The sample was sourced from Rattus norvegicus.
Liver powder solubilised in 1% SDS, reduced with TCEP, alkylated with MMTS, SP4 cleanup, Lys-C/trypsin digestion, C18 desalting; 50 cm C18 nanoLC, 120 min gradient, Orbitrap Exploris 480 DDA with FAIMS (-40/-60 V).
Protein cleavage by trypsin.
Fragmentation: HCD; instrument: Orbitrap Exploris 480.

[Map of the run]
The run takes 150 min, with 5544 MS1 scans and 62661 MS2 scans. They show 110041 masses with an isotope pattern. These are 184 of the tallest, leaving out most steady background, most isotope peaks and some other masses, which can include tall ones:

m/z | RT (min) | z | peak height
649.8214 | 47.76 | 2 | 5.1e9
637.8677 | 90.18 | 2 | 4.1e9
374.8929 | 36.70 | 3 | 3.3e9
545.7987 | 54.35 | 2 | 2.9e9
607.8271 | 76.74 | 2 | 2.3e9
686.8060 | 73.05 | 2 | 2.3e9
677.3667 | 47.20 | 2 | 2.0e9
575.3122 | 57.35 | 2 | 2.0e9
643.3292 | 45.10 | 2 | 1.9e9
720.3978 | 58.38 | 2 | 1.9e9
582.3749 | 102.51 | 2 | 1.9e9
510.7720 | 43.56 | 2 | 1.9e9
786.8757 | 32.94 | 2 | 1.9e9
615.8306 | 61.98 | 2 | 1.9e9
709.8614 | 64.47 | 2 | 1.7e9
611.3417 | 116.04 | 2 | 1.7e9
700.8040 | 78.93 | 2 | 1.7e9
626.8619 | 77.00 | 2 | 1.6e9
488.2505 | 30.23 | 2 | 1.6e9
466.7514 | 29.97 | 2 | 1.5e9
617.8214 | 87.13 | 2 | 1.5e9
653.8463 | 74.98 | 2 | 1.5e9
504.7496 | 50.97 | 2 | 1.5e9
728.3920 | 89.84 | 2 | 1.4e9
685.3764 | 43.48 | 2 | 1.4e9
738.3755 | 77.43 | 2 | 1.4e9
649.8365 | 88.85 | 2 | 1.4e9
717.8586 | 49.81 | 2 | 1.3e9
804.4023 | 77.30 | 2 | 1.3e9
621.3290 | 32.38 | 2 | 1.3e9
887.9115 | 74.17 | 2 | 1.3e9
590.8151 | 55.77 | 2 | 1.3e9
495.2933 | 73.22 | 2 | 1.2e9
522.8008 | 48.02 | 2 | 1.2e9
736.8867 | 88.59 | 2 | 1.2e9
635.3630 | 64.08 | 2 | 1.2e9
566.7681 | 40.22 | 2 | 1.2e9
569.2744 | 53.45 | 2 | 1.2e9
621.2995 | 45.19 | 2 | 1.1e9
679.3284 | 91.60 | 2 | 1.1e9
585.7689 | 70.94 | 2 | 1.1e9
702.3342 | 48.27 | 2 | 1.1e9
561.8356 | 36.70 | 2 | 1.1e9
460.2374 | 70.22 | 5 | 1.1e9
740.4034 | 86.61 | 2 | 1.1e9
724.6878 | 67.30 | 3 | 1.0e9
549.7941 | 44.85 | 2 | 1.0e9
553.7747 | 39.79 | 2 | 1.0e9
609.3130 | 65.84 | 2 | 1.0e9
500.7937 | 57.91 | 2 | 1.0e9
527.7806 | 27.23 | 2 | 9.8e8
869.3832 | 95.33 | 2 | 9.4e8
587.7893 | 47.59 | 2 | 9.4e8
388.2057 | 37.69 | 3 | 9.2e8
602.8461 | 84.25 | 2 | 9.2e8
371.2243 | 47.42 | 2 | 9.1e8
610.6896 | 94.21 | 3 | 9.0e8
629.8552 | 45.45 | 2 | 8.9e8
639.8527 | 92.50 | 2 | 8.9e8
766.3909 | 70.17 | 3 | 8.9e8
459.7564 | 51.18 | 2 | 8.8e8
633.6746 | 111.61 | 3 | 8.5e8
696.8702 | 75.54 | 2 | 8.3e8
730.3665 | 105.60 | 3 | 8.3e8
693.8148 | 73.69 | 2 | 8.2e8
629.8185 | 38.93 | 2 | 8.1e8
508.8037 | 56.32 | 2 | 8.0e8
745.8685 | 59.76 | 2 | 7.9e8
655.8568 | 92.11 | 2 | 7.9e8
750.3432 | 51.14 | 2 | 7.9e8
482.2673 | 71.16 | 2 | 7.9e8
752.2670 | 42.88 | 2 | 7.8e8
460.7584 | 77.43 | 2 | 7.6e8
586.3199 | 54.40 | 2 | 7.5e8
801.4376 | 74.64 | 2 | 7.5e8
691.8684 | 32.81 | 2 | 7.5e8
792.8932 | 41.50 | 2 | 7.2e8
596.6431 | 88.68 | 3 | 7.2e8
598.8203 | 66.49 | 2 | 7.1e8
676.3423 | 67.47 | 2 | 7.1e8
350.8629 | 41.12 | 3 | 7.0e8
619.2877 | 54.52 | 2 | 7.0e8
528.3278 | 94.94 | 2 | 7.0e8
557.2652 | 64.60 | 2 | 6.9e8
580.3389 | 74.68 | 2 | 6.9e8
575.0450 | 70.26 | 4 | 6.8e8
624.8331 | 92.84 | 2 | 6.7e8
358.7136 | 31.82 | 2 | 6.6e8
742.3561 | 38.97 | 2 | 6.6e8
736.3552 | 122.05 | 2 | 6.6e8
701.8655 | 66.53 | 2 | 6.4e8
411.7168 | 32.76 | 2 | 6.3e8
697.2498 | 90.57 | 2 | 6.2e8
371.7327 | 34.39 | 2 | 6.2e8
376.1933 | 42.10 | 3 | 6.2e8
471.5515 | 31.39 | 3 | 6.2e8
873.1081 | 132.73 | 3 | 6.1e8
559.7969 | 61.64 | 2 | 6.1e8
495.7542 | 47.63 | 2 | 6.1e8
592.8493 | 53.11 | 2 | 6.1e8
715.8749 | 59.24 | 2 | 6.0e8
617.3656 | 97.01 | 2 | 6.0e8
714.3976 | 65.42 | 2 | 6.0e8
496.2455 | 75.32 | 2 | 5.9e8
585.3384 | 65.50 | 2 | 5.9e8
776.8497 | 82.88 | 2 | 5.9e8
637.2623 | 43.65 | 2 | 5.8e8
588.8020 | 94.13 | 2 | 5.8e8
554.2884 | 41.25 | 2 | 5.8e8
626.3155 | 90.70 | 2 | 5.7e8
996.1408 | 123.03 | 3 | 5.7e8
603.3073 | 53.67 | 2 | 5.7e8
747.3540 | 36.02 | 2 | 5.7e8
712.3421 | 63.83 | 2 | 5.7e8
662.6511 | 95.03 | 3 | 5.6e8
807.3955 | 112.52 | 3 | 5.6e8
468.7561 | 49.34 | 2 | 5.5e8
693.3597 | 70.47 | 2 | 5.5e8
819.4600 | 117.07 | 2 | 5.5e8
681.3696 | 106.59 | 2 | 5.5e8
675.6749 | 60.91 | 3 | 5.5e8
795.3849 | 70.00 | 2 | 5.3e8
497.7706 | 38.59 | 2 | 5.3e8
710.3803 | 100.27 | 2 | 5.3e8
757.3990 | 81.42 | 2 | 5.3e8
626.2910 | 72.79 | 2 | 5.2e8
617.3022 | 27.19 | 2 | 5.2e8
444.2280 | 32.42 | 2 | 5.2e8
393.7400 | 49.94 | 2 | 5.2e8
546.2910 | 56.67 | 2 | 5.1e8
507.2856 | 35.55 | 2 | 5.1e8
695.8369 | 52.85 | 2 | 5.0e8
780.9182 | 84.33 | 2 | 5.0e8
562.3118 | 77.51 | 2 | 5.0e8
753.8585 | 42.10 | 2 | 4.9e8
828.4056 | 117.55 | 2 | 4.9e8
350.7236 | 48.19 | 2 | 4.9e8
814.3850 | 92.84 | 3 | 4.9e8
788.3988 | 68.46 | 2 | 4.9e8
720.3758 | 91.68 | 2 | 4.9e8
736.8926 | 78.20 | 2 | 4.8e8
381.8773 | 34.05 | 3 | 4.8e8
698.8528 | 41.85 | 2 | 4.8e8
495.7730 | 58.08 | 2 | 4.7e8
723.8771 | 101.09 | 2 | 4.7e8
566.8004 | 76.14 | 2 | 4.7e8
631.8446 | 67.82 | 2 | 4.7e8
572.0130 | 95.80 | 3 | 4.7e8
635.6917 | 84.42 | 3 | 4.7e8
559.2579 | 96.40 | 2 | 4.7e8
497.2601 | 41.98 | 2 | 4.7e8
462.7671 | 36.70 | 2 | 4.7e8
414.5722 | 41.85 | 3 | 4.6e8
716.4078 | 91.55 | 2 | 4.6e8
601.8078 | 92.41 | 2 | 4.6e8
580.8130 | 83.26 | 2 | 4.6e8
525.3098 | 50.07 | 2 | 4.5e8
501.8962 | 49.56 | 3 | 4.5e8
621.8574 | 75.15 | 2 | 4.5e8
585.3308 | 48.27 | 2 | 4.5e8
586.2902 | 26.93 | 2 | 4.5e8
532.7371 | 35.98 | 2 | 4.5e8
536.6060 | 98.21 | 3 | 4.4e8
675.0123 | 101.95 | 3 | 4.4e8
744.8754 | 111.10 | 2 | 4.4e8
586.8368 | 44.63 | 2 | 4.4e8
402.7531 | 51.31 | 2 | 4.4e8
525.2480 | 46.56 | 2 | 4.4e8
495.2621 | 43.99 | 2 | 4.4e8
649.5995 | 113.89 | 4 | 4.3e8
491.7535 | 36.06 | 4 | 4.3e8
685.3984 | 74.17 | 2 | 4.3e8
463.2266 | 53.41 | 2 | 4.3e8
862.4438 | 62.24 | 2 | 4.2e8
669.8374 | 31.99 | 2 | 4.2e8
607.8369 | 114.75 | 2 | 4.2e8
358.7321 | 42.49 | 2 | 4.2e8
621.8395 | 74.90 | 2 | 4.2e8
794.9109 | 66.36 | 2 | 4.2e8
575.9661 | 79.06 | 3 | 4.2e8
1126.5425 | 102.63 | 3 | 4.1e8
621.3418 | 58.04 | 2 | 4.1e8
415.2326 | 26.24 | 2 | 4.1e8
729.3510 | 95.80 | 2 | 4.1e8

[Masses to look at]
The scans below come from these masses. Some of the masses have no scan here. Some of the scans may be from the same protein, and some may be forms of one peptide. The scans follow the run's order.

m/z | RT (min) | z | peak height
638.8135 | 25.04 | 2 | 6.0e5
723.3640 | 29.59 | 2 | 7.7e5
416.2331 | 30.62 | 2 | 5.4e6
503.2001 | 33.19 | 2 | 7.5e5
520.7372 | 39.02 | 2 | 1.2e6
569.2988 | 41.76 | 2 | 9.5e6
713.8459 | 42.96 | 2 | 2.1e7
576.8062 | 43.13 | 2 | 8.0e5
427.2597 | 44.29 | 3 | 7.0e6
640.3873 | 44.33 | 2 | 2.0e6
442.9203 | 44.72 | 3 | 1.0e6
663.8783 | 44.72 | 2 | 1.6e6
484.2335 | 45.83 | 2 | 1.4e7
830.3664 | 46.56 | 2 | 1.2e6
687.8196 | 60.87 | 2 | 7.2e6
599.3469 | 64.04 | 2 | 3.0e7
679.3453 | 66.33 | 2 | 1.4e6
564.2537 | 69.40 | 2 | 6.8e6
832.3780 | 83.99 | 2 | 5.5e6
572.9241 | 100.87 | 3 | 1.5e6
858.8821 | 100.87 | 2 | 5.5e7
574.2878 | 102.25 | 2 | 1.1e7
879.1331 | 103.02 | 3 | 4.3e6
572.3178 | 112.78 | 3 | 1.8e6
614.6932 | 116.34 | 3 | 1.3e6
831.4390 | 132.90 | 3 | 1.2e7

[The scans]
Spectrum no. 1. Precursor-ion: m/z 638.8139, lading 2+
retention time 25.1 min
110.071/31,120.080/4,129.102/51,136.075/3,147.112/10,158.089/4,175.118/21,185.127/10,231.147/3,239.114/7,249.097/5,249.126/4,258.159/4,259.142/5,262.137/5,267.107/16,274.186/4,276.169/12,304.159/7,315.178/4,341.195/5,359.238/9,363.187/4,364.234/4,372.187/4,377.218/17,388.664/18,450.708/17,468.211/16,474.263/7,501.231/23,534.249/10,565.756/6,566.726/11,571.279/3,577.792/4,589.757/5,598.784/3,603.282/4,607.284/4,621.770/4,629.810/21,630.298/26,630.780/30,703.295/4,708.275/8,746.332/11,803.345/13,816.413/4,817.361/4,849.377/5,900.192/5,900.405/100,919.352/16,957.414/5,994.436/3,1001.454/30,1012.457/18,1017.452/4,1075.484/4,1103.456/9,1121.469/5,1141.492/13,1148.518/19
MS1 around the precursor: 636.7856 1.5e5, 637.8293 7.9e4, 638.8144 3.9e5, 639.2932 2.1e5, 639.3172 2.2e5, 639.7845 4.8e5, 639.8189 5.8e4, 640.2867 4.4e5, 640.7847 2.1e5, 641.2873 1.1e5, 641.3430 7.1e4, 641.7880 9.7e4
Explained peaks:
  900.405 y8
  1001.454 y9
  630.298 parent-NH3++
  501.231 y9++
  629.810 parent-H2O++
  175.118 y1
  1148.518 y10
  377.218 b3
  450.708 y8++
  803.345 y7
  276.169 b2
  746.332 y6
  534.249 y4
  304.159 y2
  474.263 b4
  565.756 y10-H2O++
  259.142 b2-NH3
  120.080 Imm-F
  363.187 b7-H2O++
  258.159 b2-H2O
  158.089 y1-NH3
  372.187 b7++
Interpretation: KFTPGPDTEER [confident]
Likely interfering peptide: HEYFMHATDK (2+, m/z 639.78): y1 147.112, y2 262.137, b2 267.107, y5 571.279, b5 708.275, y8 1012.457, y9 1141.492

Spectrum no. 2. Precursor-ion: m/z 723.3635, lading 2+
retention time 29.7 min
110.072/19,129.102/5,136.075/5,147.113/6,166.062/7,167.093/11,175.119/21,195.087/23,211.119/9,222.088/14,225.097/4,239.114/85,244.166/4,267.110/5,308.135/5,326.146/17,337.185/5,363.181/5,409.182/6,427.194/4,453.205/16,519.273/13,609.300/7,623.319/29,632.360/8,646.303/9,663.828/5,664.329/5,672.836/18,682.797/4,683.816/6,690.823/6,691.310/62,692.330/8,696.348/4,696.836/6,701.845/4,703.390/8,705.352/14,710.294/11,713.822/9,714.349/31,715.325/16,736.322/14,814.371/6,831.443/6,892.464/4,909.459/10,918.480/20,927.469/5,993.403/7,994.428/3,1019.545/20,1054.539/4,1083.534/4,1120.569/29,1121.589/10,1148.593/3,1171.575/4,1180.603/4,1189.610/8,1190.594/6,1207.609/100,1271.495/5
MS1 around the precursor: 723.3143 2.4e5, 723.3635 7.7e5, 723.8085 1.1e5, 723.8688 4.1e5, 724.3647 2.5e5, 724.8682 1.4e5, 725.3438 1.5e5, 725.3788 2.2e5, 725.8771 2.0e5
Explained peaks:
  1207.609 y12
  239.114 b2
  714.349 parent-H2O++
  1120.569 y11
  175.119 y1
  918.480 y9
  1019.545 y10
  110.072 Imm-H
  672.836 y13++
  326.146 b3
  519.273 y5
  909.459 b9-H2O
  211.119 a2
  1189.610 y12-H2O
  632.360 y6
  703.390 y7
  831.443 y8
  409.182 b4-H2O
  1190.594 y12-NH3
  814.371 b8
  927.469 b9
  664.329 y13-NH3++
  663.828 y13-H2O++
  308.135 b3-H2O
  363.181 y3
  427.194 b4
  1083.534 b11
  225.097 internal-HS
Interpretation: THSTTSQAIGVGMR [confident]

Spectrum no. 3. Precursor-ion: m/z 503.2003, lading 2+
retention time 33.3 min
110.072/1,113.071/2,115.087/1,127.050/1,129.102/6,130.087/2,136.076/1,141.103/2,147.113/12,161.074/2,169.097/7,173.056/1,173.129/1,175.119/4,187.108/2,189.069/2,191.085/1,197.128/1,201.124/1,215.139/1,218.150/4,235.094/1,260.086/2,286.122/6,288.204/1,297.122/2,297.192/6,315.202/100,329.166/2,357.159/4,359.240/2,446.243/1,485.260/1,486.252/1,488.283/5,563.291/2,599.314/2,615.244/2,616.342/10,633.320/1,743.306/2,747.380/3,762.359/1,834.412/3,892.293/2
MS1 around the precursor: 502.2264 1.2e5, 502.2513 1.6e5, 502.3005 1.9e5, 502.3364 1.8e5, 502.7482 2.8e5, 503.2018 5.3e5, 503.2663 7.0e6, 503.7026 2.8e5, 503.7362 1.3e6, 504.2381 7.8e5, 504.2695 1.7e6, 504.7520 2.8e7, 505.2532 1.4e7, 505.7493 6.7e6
Explained peaks:
  175.119 y1
  615.244 y5
  892.293 y7
  743.306 y6
  235.094 a2
  110.072 Imm-H
Interpretation: IC(mmts)QGC(mmts)PHR [probable]

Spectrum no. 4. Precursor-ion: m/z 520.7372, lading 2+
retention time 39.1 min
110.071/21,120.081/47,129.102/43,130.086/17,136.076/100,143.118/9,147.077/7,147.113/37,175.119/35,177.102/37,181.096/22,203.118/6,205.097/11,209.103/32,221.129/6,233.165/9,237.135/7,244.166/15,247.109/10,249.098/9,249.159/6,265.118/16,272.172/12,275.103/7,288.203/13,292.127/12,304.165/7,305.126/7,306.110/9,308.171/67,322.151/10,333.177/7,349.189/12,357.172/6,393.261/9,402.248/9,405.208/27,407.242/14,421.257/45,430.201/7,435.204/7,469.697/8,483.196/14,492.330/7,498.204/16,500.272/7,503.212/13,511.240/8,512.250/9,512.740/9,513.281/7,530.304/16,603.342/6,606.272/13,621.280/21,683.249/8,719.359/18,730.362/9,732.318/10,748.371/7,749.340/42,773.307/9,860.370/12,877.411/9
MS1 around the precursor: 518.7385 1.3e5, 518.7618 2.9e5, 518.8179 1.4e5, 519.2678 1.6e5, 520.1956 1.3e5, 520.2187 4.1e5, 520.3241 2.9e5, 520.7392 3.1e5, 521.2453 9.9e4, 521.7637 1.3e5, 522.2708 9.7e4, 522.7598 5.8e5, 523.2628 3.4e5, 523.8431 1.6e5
Explained peaks:
  136.076 Imm-Y
  749.340 y5
  175.119 y1
  621.280 y4
  606.272 b4
  860.370 y6-NH3
  292.127 b2
  732.318 y5-NH3
  877.411 y6
  435.204 y3
  275.103 b2-NH3
  430.201 y6-H2O++
  304.165 y2
Interpretation: YQQWMER [confident]

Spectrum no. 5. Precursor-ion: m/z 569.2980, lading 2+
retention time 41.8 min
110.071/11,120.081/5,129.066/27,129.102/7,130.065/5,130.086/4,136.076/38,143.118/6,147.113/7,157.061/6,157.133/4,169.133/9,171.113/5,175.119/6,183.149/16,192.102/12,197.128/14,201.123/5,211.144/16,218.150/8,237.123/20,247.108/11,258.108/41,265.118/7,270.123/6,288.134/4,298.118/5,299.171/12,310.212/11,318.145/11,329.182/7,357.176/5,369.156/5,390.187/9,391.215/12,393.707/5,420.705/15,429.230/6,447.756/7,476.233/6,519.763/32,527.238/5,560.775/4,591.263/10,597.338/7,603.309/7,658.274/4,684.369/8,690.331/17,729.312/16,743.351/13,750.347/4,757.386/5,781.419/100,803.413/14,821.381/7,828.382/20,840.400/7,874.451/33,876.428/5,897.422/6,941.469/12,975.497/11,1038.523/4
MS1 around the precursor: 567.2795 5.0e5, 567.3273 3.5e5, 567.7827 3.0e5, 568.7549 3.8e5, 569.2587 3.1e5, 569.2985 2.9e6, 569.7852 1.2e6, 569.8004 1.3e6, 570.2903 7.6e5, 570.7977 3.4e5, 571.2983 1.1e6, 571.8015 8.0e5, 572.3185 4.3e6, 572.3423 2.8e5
Explained peaks:
  781.419 y7
  258.108 b3
  129.066 b2
  299.171 y5++
  391.215 y7++
  684.369 y6
  597.338 y5
  329.182 a4
  175.119 y1
  357.176 b4
Interpretation: GAEVPSPPVER [confident]
Likely interfering peptide: YTALVDAEEK (2+, m/z 569.78): y1 147.113, b2 265.118, y4 476.233, y5 591.263, y6 690.331, y7 803.413, y8 874.451, y9 975.497

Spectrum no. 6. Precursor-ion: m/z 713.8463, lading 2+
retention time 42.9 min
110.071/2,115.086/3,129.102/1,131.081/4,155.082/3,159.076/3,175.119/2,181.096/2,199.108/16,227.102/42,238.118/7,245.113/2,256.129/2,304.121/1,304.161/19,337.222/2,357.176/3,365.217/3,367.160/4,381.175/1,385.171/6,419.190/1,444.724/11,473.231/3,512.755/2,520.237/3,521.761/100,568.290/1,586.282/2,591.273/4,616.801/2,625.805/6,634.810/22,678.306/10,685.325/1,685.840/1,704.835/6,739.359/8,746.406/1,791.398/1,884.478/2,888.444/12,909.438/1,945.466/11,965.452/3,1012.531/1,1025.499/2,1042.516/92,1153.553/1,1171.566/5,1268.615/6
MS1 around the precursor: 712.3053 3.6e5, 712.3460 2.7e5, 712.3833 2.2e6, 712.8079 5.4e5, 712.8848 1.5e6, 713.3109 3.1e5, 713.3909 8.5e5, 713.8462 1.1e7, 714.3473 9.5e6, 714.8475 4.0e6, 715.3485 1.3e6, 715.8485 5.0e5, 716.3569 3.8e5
Explained peaks:
  521.761 y10++
  1042.516 y10
  227.102 internal-PE
  634.810 y12++
  304.161 y2
  199.108 internal-TP
  888.444 y8
  444.724 y8++
  945.466 y9
  678.306 y6
  238.118 b3-H2O
  704.835 parent-H2O++
  385.171 b4
  1268.615 y12
  625.805 y12-H2O++
  1171.566 y11
  131.081 a2
  367.160 b4-H2O
  591.273 y5
  159.076 b2
  155.082 internal-PG
  473.231 y9++
  365.217 internal-PGPL
  520.237 y4
  357.176 a4
  175.119 y1
  512.755 y10-H2O++
  586.282 y11++
  256.129 b3
  181.096 internal-TP-H2O
  1025.499 y10-NH3
  381.175 internal-PEPG
  791.398 y7
  685.325 y13++
  1153.553 y11-H2O
  419.190 y3
Interpretation: GTPEPGPLSATDER [confident]

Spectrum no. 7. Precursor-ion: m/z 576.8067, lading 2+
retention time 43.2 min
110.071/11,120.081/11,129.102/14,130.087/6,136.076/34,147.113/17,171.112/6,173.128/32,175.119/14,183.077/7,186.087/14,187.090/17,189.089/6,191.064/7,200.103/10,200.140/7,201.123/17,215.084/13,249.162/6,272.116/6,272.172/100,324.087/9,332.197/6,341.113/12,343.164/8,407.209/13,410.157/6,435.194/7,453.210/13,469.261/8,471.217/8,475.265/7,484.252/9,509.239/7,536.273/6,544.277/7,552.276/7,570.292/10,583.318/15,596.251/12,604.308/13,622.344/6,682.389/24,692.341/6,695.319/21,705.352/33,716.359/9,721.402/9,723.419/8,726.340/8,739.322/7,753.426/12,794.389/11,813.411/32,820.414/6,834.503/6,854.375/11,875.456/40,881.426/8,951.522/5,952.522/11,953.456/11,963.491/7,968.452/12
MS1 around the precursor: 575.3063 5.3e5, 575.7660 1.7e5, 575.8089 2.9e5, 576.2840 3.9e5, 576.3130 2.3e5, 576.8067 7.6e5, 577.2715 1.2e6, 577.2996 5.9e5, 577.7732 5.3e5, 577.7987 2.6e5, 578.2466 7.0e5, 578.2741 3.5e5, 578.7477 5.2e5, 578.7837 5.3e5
Explained peaks:
  272.172 y2
  682.389 y6
  583.318 y5
  175.119 y1
  453.210 b6-H2O
  753.426 y7
  570.292 b7
  484.252 y4
  881.426 b10
  471.217 b6
  552.276 b7-H2O
  951.522 y9
Interpretation: SGGPTAVVPDPR [confident]

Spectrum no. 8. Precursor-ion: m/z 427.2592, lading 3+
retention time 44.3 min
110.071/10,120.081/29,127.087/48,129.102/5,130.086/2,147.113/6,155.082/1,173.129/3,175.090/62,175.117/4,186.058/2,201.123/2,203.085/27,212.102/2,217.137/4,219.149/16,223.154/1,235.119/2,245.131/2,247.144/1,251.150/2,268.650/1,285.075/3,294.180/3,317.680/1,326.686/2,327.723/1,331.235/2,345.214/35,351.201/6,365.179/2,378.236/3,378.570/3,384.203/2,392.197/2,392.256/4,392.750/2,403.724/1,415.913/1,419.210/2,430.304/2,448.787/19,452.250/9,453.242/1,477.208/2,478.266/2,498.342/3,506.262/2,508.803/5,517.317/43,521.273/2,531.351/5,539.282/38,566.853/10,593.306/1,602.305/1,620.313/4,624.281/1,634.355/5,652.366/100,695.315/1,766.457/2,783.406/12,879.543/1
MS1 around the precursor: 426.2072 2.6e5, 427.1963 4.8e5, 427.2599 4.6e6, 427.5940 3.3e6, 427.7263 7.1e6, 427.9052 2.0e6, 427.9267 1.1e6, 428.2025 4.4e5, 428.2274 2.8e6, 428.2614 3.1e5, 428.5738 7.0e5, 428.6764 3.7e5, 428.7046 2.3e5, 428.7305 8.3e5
Explained peaks:
  517.317 y8++
  345.214 y8+++
  120.081 Imm-F
  448.787 y7++
  219.149 a2
  110.071 Imm-H
  566.853 y9++
  508.803 y8-NH3++
  175.117 y1
  498.342 y4
  378.570 y9+++ iso1
  378.236 y9+++
  384.203 b3
  766.457 y6-NH3
  879.543 y7-NH3
  247.144 b2
  327.723 y5++
Interpretation: FVHIERPILR [confident]
Likely interfering peptide: AMLSTGFK (2+, m/z 427.73): y1 147.113, b2 203.085, y2 294.180, y3 351.201, y4 452.250, y5 539.282, y6 652.366, y7 783.406

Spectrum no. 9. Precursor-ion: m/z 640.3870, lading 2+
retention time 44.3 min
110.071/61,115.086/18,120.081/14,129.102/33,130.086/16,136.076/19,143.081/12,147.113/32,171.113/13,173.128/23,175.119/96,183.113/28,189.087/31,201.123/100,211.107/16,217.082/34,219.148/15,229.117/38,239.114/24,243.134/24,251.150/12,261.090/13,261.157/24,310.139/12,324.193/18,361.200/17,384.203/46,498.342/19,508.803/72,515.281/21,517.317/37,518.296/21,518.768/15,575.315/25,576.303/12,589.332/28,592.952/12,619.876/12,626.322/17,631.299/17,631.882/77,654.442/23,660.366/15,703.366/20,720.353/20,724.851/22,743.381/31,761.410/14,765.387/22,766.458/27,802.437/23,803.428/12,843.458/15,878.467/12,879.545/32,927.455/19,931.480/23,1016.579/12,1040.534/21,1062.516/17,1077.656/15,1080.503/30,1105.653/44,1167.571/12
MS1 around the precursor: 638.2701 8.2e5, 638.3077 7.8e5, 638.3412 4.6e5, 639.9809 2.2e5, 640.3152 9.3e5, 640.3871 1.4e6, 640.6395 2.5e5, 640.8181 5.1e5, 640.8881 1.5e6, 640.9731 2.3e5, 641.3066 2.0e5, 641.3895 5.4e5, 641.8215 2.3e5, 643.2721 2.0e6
The same neutral mass as scan 8, in a different charge state and at about the same time. The peaks in common include that scan's b3, y1, y4 and y8++.
Explained peaks:
  175.119 y1
  508.803 y8-NH3++
  110.071 Imm-H
  384.203 b3
  1105.653 b9
  517.317 y8++
  879.545 y7-NH3
  766.458 y6-NH3
  654.442 y5
  498.342 y4
  1077.656 a9
  219.148 a2
  120.081 Imm-F
Interpretation: FVHIERPILR [confident]

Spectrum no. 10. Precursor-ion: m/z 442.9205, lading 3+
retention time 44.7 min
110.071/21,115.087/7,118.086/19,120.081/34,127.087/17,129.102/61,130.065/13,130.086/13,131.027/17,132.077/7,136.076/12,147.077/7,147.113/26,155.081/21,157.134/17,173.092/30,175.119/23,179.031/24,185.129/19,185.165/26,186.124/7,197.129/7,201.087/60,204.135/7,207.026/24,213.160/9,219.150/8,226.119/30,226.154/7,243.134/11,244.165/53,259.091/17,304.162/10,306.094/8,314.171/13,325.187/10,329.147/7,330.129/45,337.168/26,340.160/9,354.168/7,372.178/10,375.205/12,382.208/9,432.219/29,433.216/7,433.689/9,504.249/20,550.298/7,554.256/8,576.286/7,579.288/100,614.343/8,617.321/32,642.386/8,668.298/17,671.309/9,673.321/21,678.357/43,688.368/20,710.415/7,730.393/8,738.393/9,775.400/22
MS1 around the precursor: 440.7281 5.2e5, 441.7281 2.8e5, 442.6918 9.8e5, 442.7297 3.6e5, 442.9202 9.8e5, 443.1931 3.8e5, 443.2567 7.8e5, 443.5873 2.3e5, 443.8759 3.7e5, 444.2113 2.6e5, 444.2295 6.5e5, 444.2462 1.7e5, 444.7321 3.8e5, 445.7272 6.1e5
Explained peaks:
  129.102 y1-H2O
  244.165 y2
  147.113 y1
  775.400 y7
  504.249 y4
  688.368 y6
  130.086 y1-NH3
  375.205 y3
  614.343 y11++
  710.415 b7
  226.154 y2-H2O
  550.298 y10++
Interpretation: VKPQVSALEMPK [confident]

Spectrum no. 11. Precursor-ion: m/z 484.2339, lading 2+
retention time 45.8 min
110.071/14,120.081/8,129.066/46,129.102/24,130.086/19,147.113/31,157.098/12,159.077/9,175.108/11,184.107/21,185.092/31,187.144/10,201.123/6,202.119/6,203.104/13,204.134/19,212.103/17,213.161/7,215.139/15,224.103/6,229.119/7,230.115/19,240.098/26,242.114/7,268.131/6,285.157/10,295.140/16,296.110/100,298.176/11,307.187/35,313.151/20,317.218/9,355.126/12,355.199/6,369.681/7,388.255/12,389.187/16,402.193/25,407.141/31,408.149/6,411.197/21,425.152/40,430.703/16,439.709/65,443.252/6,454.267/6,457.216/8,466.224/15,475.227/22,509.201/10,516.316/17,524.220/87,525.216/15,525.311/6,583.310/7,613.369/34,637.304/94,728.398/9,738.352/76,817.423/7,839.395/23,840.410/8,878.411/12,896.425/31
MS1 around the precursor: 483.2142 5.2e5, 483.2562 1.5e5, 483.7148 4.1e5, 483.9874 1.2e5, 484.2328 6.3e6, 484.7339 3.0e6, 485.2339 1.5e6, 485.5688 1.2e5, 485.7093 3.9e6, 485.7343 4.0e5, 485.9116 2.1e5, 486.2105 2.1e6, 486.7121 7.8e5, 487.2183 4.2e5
Explained peaks:
  296.110 y2
  637.304 y5
  524.220 y4
  738.352 y6
  439.709 y8-H2O++
  129.066 b2
  425.152 y3
  407.141 y3-H2O
  185.092 internal-TT-H2O
  147.113 y1
  896.425 y8
  129.102 y1-H2O
  839.395 y7
  475.227 parent-H2O++
  411.197 y7-H2O++
  313.151 b4-H2O
  230.115 b3
  130.086 y1-NH3
  212.103 b3-H2O
  215.139 internal-TL
  203.104 internal-TT
  878.411 y8-H2O
  175.108 internal-TT-CO
  187.144 internal-TL-CO
  159.077 internal-GT
  369.681 y6++
  213.161 internal-LV
  229.119 internal-VE
  201.123 internal-VE-CO
  202.119 a3
  443.252 internal-TLVE
Interpretation: AGTTLVEC(mmts)K [confident]

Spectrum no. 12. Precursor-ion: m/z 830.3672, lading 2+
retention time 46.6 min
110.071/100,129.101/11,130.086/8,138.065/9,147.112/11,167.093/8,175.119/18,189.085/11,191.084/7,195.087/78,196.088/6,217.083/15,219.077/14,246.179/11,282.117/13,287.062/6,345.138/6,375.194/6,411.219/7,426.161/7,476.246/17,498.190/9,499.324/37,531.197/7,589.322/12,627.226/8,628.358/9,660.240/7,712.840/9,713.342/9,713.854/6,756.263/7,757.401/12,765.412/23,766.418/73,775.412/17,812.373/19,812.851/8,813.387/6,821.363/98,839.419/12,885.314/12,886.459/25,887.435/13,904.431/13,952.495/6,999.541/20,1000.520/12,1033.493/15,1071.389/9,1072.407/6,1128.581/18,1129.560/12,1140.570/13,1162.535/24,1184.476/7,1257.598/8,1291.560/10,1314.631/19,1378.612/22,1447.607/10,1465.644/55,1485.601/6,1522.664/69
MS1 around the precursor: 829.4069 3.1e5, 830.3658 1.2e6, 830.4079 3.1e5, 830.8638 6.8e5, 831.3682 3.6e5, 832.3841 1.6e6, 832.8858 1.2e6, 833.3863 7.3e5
Explained peaks:
  110.071 Imm-H
  821.363 parent-H2O++
  195.087 b2
  1522.664 y13
  1465.644 y12
  886.459 y7-H2O
  1162.535 y9
  1378.612 y11
  175.119 y1
  476.246 y4
  775.412 y6
  1033.493 y8
  904.431 y7
  282.117 b3
  887.435 y7-NH3
  885.314 b8
  589.322 y5
  757.401 y6-H2O
  1447.607 y12-H2O
  1291.560 y10
  498.190 b5
  1071.389 b9
  627.226 b6
  167.093 a2
  1184.476 b10
  756.263 b7
  375.194 y3
  1485.601 b13
Interpretation: HGSSEEEEWLTAER [confident]
Likely interfering peptide: SEQGEELEEEPGVVK (2+, m/z 829.89): y1 147.112, y2 246.179, b3 345.138, b5 531.197, y6 628.358, b6 660.240, y12 1314.631

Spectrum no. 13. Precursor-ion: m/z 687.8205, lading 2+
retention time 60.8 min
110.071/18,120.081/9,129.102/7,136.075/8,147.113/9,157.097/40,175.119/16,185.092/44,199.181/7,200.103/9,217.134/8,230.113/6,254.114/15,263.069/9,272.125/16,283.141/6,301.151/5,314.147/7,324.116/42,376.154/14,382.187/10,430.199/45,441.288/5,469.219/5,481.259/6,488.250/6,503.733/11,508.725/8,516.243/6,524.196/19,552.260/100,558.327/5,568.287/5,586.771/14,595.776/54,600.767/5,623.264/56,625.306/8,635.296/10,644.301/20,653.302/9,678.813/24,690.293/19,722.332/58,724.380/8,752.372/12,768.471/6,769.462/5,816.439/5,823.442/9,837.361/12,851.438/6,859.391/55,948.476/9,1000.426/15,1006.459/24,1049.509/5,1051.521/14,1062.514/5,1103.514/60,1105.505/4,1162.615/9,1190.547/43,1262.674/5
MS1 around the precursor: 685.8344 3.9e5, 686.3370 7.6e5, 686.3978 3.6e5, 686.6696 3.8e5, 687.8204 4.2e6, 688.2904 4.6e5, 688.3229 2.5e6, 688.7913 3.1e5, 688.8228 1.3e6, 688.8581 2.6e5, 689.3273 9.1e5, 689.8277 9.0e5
Explained peaks:
  552.260 y9++
  1103.514 y9
  722.332 y6
  623.264 y5
  859.391 y7
  595.776 y10++
  430.199 y7++
  185.092 b2
  1190.547 y10
  324.116 y2
  157.097 a2
  678.813 parent-H2O++
  1006.459 y8
  644.301 y11++
  524.196 y4
  110.071 Imm-H
  272.125 b3
  175.119 y1
  254.114 b3-H2O
  586.771 y10-H2O++
  1051.521 b10
  752.372 b7
  503.733 y8++
  382.187 internal-PFH
  635.296 b6-H2O
  653.302 b6
  823.442 a8
  120.081 Imm-F
  724.380 a7
  625.306 a6
  481.259 internal-PFHV
  488.250 a5
  516.243 b5
  851.438 b8
  600.767 b11++
  469.219 internal-SPFH
Interpretation: SPSPFHVVAEC(mmts)R [confident]

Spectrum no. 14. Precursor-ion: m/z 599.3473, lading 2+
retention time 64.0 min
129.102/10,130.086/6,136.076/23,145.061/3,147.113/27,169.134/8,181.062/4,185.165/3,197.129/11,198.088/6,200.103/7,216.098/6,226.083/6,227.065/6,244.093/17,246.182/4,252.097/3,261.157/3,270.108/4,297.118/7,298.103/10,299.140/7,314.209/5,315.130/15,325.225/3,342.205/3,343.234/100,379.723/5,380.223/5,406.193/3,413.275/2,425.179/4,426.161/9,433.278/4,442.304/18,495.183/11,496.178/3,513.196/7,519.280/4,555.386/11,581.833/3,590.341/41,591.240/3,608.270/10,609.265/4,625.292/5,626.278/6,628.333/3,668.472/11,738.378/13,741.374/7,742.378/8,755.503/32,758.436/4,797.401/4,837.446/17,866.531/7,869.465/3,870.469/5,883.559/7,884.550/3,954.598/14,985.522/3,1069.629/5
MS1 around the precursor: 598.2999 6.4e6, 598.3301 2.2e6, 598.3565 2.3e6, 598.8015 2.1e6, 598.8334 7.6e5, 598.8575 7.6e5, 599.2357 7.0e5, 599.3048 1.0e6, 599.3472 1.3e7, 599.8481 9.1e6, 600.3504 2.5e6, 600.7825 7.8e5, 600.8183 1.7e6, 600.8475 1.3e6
Explained peaks:
  343.234 y3
  590.341 parent-H2O++
  755.503 y7
  147.113 y1
  442.304 y4
  837.446 b8-H2O
  244.093 b2
  315.130 b3
  954.598 y9
  738.378 b7-H2O
  555.386 y5
  197.129 internal-VP
  668.472 y6
  129.102 y1-H2O
  298.103 b3-NH3
  426.161 b4-NH3
  169.134 internal-VP-CO
  297.118 b3-H2O
  513.196 b5-NH3
  883.559 y8
  200.103 internal-AQ
  866.531 y8-NH3
  130.086 y1-NH3
  626.278 b6-NH3
  227.065 b2-NH3
  216.098 a2
  226.083 b2-H2O
  314.209 internal-SLL
  1069.629 y10
  625.292 b6-H2O
  246.182 y2
  433.278 y8-H2O++
  425.179 b4-H2O
  325.225 y3-H2O
  413.275 internal-SLLV
Interpretation: QDAQSLLVPVK [confident]

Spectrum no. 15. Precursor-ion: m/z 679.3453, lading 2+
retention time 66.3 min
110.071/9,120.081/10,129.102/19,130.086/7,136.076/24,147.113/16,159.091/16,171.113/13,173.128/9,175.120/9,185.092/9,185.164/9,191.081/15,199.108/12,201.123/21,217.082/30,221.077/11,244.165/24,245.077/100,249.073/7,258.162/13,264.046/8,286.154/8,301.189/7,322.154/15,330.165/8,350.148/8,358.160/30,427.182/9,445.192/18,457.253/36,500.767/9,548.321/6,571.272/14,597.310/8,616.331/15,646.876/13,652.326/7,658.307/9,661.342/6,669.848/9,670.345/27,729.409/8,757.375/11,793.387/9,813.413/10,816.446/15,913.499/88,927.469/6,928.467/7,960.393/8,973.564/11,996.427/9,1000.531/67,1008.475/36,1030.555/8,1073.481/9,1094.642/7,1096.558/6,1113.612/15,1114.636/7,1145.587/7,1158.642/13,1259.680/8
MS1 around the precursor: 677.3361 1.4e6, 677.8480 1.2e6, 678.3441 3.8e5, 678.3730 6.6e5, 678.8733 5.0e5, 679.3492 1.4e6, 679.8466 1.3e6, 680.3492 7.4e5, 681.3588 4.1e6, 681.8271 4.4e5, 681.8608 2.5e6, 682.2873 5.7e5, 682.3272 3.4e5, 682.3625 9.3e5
Explained peaks:
  245.077 b2
  913.499 y9
  1000.531 y10
  457.253 y9++
  217.082 a2
  358.160 b3
  670.345 parent-H2O++
  244.165 y2
  201.123 internal-IS
  129.102 y1-H2O
  445.192 b4
  147.113 y1
  1113.612 y11
  616.331 y6
  816.446 y8
  571.272 internal-PSLSAD
  185.092 internal-SP
  500.767 y10++
  173.128 internal-IS-CO
  427.182 b4-H2O
  330.165 a3
  729.409 y7
  130.086 y1-NH3
Interpretation: DEISPSLSADVPK [confident]

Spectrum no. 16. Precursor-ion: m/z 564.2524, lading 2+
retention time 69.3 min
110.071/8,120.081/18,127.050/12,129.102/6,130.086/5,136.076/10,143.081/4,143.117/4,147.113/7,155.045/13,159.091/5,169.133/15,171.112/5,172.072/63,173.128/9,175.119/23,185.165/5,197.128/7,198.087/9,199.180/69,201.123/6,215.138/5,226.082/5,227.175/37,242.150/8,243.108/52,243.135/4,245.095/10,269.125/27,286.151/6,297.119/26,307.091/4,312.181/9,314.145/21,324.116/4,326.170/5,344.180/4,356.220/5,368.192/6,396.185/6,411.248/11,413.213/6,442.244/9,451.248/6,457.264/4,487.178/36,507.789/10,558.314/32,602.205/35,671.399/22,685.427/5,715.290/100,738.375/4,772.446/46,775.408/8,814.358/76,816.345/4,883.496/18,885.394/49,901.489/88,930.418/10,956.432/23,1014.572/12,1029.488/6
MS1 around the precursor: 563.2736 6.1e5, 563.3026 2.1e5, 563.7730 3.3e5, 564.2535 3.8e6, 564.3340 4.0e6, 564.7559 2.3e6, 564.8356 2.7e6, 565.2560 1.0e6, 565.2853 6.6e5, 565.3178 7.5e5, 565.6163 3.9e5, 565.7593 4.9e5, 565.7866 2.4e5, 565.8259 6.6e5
Explained peaks:
  715.290 y5
  814.358 y6
  172.072 b2
  243.108 b3
  885.394 y7
  487.178 y3
  602.205 y4
  297.119 b4-NH3
  175.119 y1
  956.432 y8
  314.145 b4
  155.045 b2-NH3
  136.076 Imm-Y
  242.150 internal-AAV
  396.185 b5-NH3
  286.151 a4
  413.213 b5
  226.082 b3-NH3
  171.112 internal-AV
  143.117 internal-AV-CO
  307.091 y2-NH3
  143.081 internal-AA
  324.116 y2
Interpretation: GNAAVLDYC(mmts)R [confident]

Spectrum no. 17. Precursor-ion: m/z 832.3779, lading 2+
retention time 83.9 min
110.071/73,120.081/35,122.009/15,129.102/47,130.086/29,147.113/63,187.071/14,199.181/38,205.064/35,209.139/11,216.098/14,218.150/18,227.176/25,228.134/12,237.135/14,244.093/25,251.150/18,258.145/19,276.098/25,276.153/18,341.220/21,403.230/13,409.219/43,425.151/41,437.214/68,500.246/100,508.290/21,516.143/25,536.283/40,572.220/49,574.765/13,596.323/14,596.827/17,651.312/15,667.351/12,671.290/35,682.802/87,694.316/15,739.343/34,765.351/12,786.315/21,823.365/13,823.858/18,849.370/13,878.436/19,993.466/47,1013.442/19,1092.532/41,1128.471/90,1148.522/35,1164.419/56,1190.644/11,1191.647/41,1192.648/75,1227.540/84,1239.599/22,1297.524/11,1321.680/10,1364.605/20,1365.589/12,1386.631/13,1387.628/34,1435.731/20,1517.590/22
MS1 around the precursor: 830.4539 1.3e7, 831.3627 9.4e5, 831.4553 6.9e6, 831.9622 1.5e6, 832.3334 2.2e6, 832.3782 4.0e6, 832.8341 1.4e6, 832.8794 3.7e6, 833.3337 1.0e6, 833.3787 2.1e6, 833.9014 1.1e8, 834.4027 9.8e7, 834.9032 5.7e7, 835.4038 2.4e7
Explained peaks:
  1128.471 y9
  682.802 y11++
  1227.540 y10
  110.071 Imm-H
  437.214 b4
  147.113 y1
  572.220 y4
  993.466 b9
  129.102 y1-H2O
  409.219 a4
  425.151 y3
  1092.532 b10
  536.283 b5
  120.081 Imm-F
  671.290 y5
  739.343 y12++
  130.086 y1-NH3
  1239.599 b11
  786.315 y6
  508.290 a5
  1364.605 y11
  1013.442 y8
  878.436 b8
  258.145 y2-H2O
  276.153 y2
  823.858 parent-NH3++
  251.150 internal-LH
  651.312 b6
  187.071 b2
  237.135 internal-HV
  823.365 parent-H2O++
  228.134 internal-NI
  765.351 b7
  209.139 internal-HV-CO
Interpretation: GELHVDNIDVFC(mmts)EK [confident]

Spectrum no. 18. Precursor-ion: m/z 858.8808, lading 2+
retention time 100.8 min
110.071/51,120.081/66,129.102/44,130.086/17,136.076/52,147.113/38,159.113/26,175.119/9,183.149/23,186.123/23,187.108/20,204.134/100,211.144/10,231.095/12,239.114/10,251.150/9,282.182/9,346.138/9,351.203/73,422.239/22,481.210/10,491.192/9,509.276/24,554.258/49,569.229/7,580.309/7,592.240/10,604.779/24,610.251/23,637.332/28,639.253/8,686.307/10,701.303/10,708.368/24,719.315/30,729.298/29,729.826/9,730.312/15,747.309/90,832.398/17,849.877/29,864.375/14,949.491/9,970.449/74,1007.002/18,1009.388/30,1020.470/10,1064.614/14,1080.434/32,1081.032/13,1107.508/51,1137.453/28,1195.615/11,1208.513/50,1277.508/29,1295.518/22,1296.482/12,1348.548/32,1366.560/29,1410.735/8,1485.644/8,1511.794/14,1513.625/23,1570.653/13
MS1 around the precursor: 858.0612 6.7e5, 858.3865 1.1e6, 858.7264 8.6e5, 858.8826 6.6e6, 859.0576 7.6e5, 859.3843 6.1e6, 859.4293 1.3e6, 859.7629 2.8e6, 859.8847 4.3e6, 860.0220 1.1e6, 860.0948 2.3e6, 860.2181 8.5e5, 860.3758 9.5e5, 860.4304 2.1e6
Explained peaks:
  204.134 y2
  747.309 b6
  970.449 y10
  351.203 y3
  120.081 Imm-F
  136.076 Imm-Y
  1107.508 y11
  110.071 Imm-H
  554.258 y11++
  129.102 y1-H2O
  147.113 y1
  1348.548 b13-H2O
  1080.434 b9
  1009.388 b8
  719.315 a6
  1366.560 b13
  849.877 parent-H2O++
  729.298 b6-H2O
  1277.508 b12-H2O
  1137.453 b10
  637.332 y7
  604.779 y12++
  708.368 y8
  509.276 y5
  610.251 b5
  1513.625 b14
  186.123 y2-H2O
  422.239 y4
  1295.518 b12
  187.108 y2-NH3
  130.086 y1-NH3
  1570.653 b15
  239.114 internal-TH
  592.240 b5-H2O
  686.307 y13++
  251.150 internal-HI
  491.192 b4-H2O
  346.138 b3
  729.826 y14++
  639.253 b12-H2O++
  569.229 b10++
  580.309 y6
Interpretation: (pyro)-QFSYTHIC(mmts)AGASAFGK [confident]

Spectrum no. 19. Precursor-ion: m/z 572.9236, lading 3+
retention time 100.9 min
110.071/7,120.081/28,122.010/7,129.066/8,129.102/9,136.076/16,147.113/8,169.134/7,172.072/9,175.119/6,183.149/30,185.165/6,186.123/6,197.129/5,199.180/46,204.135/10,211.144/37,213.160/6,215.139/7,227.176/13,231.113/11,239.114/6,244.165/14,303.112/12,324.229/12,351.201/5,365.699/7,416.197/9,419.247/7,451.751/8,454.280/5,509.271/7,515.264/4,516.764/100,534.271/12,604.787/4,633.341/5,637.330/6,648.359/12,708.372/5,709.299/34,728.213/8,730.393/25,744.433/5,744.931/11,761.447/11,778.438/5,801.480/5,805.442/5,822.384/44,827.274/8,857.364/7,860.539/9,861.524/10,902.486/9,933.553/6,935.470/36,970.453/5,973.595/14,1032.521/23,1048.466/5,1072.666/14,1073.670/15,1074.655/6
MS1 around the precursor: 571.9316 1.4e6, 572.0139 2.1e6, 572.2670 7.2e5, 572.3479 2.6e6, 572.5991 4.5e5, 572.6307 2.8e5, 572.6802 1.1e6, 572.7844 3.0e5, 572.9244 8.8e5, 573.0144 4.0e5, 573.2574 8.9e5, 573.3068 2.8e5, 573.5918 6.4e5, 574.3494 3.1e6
Same neutral mass as scan 18, in a different charge state and at about the same time. The peaks in common include that scan's y1, y2, y3, y5, y7, y8, y10 and y12++.
Explained peaks:
  120.081 Imm-F
  136.076 Imm-Y
  231.113 a2
  204.135 y2
  129.102 y1-H2O
  147.113 y1
  857.364 y9
  110.071 Imm-H
  509.271 y5
  637.330 y7
  186.123 y2-H2O
  970.453 y10
  351.201 y3
  708.372 y8
  604.787 y12++
Interpretation: (pyro)-QFSYTHIC(mmts)AGASAFGK [probable]
Likely interfering peptide: LLGNMIVIVLGHHLGK (3+, m/z 572.01): b2 227.176, y4 454.280, y6 648.359, y7 761.447, y9 973.595, y10 1072.666

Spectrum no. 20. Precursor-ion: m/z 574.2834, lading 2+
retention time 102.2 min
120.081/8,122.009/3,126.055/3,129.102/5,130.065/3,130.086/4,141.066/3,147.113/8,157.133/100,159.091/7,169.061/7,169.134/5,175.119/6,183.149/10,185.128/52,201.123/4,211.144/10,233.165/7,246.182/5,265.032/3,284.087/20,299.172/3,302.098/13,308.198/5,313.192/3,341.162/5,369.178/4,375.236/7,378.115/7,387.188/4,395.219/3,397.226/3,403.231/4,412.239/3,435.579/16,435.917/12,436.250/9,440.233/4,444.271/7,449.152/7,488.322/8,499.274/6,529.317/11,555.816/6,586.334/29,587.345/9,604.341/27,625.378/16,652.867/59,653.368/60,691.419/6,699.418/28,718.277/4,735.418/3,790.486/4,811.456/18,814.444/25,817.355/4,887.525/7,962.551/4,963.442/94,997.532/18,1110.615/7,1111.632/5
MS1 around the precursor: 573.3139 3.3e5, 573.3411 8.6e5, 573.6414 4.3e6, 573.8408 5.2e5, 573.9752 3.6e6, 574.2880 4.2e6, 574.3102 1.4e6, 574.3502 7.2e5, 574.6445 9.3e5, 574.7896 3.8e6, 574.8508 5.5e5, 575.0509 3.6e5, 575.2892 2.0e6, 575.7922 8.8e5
Explained peaks:
  157.133 a2
  963.442 y8
  185.128 b2
  586.334 y5
  699.418 y6
  814.444 y7
  529.317 y4
  147.113 y1
  378.115 internal-LC(mmts)D
  159.091 Imm-W
  449.152 b4
  246.182 y2
  341.162 internal-GPW
  129.102 y1-H2O
  130.086 y1-NH3
  265.032 internal-C(mmts)D
Interpretation: ALC(mmts)DLGPWVK [confident]

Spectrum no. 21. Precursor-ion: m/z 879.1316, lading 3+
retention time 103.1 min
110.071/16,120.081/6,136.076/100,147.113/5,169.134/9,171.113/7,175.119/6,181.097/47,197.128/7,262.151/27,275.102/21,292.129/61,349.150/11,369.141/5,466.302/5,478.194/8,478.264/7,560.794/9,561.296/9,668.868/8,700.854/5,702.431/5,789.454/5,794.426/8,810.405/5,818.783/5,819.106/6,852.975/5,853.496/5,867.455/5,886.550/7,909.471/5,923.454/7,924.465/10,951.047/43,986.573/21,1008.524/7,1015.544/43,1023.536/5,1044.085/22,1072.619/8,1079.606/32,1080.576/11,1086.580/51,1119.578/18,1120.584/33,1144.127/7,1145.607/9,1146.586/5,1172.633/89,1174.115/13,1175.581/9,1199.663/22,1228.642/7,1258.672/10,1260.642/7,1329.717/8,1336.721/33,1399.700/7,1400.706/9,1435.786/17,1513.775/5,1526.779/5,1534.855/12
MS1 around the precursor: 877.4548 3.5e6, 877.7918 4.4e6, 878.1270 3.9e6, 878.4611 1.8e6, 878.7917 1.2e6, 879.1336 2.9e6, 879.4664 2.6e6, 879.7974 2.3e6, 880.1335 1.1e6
Explained peaks:
  136.076 Imm-Y
  1172.633 y23++
  292.129 b2
  1086.580 y10
  951.047 y18++
  1015.544 y9
  1336.721 y12
  1079.606 y21++
  262.151 y2
  1199.663 y11
  1044.085 y20++
  275.102 b2-NH3
  986.573 y19++
  1435.786 y13
  110.071 Imm-H
  1534.855 y14
  349.150 b3
  169.134 internal-PV-CO
  668.868 y12++
  478.194 b4
  1144.127 y22++
  1008.524 b20-NH3++
  197.128 internal-PV
  171.113 internal-VA
  175.119 y1
  852.975 y16++
  789.454 y7
  466.302 internal-PVAVV
Interpretation: YQGEADAPVAVVVHIAPESVLIDSR [confident]

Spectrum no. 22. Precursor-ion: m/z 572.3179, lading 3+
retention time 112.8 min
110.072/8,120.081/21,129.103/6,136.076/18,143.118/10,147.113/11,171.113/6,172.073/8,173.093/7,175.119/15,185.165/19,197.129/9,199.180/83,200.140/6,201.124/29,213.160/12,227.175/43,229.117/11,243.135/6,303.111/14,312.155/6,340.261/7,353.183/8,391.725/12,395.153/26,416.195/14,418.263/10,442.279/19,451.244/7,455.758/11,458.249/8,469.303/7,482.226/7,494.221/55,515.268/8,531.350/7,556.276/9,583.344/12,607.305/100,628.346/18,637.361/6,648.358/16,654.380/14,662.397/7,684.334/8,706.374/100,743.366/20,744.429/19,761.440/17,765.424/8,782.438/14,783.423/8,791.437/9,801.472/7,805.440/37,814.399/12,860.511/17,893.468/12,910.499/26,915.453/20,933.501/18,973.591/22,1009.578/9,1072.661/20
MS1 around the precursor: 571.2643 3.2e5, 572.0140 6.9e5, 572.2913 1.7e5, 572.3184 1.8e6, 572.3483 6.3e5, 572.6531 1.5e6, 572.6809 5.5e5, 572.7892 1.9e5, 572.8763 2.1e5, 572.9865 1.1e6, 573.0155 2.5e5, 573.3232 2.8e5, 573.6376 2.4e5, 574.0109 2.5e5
Explained peaks:
  706.374 y6
  607.305 y5
  199.180 a2
  494.221 y4
  227.175 b2
  805.440 y7
  395.153 y3
  910.499 b8
  185.165 internal-VL-CO
  933.501 y8
  175.119 y1
  654.380 b6
  782.438 b7
  893.468 b8-NH3
  583.344 b5
  213.160 internal-VL
  469.303 b4
  340.261 b3
  637.361 b6-NH3
  243.135 internal-LE
Interpretation: LLLENAQQVVLVC(mmts)AR [confident]
Likely interfering peptide: LLGNMIVIVLGHHLGK (3+, m/z 572.01): y1 147.113, y6 648.358, y7 761.440, y8 860.511, y9 973.591, y10 1072.661

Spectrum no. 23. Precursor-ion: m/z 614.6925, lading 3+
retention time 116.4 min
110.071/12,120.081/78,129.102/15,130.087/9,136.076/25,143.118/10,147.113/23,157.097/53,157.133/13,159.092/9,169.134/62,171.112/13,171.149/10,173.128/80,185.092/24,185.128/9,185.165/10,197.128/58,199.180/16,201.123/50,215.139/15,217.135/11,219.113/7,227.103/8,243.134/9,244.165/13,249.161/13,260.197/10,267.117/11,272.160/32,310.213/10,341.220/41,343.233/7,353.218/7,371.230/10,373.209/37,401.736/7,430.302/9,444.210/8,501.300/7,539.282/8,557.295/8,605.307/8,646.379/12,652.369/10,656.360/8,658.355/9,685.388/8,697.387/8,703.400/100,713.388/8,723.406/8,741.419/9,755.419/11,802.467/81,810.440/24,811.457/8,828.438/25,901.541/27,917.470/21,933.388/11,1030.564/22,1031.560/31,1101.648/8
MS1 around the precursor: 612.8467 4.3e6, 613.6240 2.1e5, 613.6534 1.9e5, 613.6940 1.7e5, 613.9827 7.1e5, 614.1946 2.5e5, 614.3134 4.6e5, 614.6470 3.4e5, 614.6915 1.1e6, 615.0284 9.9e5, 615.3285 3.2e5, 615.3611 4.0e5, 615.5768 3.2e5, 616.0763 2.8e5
Explained peaks:
  703.400 y7
  802.467 y8
  173.128 a2
  157.097 internal-VG
  201.123 b2
  272.160 b3
  901.541 y9
  828.438 b9
  810.440 b9-H2O
  147.113 y1
  129.102 y1-H2O
  215.139 internal-LE-CO
  157.133 internal-LA-CO
  244.165 a3
  171.112 internal-AV
  646.379 y6
  260.197 y2
  652.369 b7-H2O
  371.230 b4
  143.118 internal-AV-CO
  185.128 internal-LA
  430.302 y4
  243.134 internal-LE
  130.087 y1-NH3
  741.419 b8
  1101.648 y11
  723.406 b8-H2O
  685.388 y7-H2O
  401.736 y8++
  353.218 b4-H2O
  343.233 a4
Interpretation: SLAVLEGASLVVGTDGLIK [confident]

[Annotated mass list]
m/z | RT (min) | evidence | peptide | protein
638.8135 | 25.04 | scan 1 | KFTPGPDTEER | Thtpa
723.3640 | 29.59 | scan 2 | THSTTSQAIGVGMR | Elac2
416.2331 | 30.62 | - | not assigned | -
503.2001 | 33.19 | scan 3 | IC(mmts)QGC(mmts)PHR | Usp9x
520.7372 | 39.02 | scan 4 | YQQWMER | Elac2
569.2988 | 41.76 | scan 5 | GAEVPSPPVER | Elac2
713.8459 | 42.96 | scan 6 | GTPEPGPLSATDER | Dnpep
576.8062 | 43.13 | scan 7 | SGGPTAVVPDPR | Dock8
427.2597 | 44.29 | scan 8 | FVHIERPILR | Dnpep
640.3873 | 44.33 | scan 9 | FVHIERPILR | Dnpep
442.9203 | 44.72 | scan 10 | VKPQVSALEMPK | Etnk2
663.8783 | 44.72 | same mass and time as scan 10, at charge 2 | VKPQVSALEMPK | Etnk2
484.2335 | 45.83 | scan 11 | AGTTLVEC(mmts)K | Amdhd1
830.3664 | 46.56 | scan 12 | HGSSEEEEWLTAER | Usp9x
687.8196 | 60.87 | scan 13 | SPSPFHVVAEC(mmts)R | Dnpep
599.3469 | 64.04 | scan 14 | QDAQSLLVPVK | Aass
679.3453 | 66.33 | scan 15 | DEISPSLSADVPK | Etnk2
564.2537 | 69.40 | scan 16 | GNAAVLDYC(mmts)R | Emc6
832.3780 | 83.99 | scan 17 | GELHVDNIDVFC(mmts)EK | Amdhd1
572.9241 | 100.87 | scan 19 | (pyro)-QFSYTHIC(mmts)AGASAFGK | Etfa
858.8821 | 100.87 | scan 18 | (pyro)-QFSYTHIC(mmts)AGASAFGK | Etfa
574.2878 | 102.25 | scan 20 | ALC(mmts)DLGPWVK | Vkorc1l1
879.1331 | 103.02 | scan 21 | YQGEADAPVAVVVHIAPESVLIDSR | Elac2
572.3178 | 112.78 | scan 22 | LLLENAQQVVLVC(mmts)AR | Amdhd1
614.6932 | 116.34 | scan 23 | SLAVLEGASLVVGTDGLIK | Amdhd1
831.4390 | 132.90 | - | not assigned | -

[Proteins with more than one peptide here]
- Scans 2, 4, 5 and 21: 4 peptides of Zinc phosphodiesterase ELAC protein 2 (Elac2, Q8CGS5). These scans cover residues 328-359, 612-622 and 700-713 of its 827 residues.
- Scans 3 and 12: 2 peptides of ubiquitinyl hydrolase 1 (Usp9x, A0A0G2K2C7). These scans cover residues 372-385 and 1728-1735 of its 2559 residues.
- Scans 6, 8, 9 and 13: 3 peptides of Aspartyl aminopeptidase (Dnpep, A6JW17). These scans cover residues 33-44, 159-168 and 207-220 of its 480 residues.
- Scans 10 and 15: 2 peptides of Ethanolamine kinase 2 (Etnk2, D3ZRW8). These scans cover residues 208-220 and 374-385 of its 385 residues.
- Scans 11, 17, 22 and 23: 4 peptides of Probable imidazolonepropionase (Amdhd1, D4AAV1). These scans cover residues 92-106, 118-136, 233-241 and 307-320 of its 511 residues.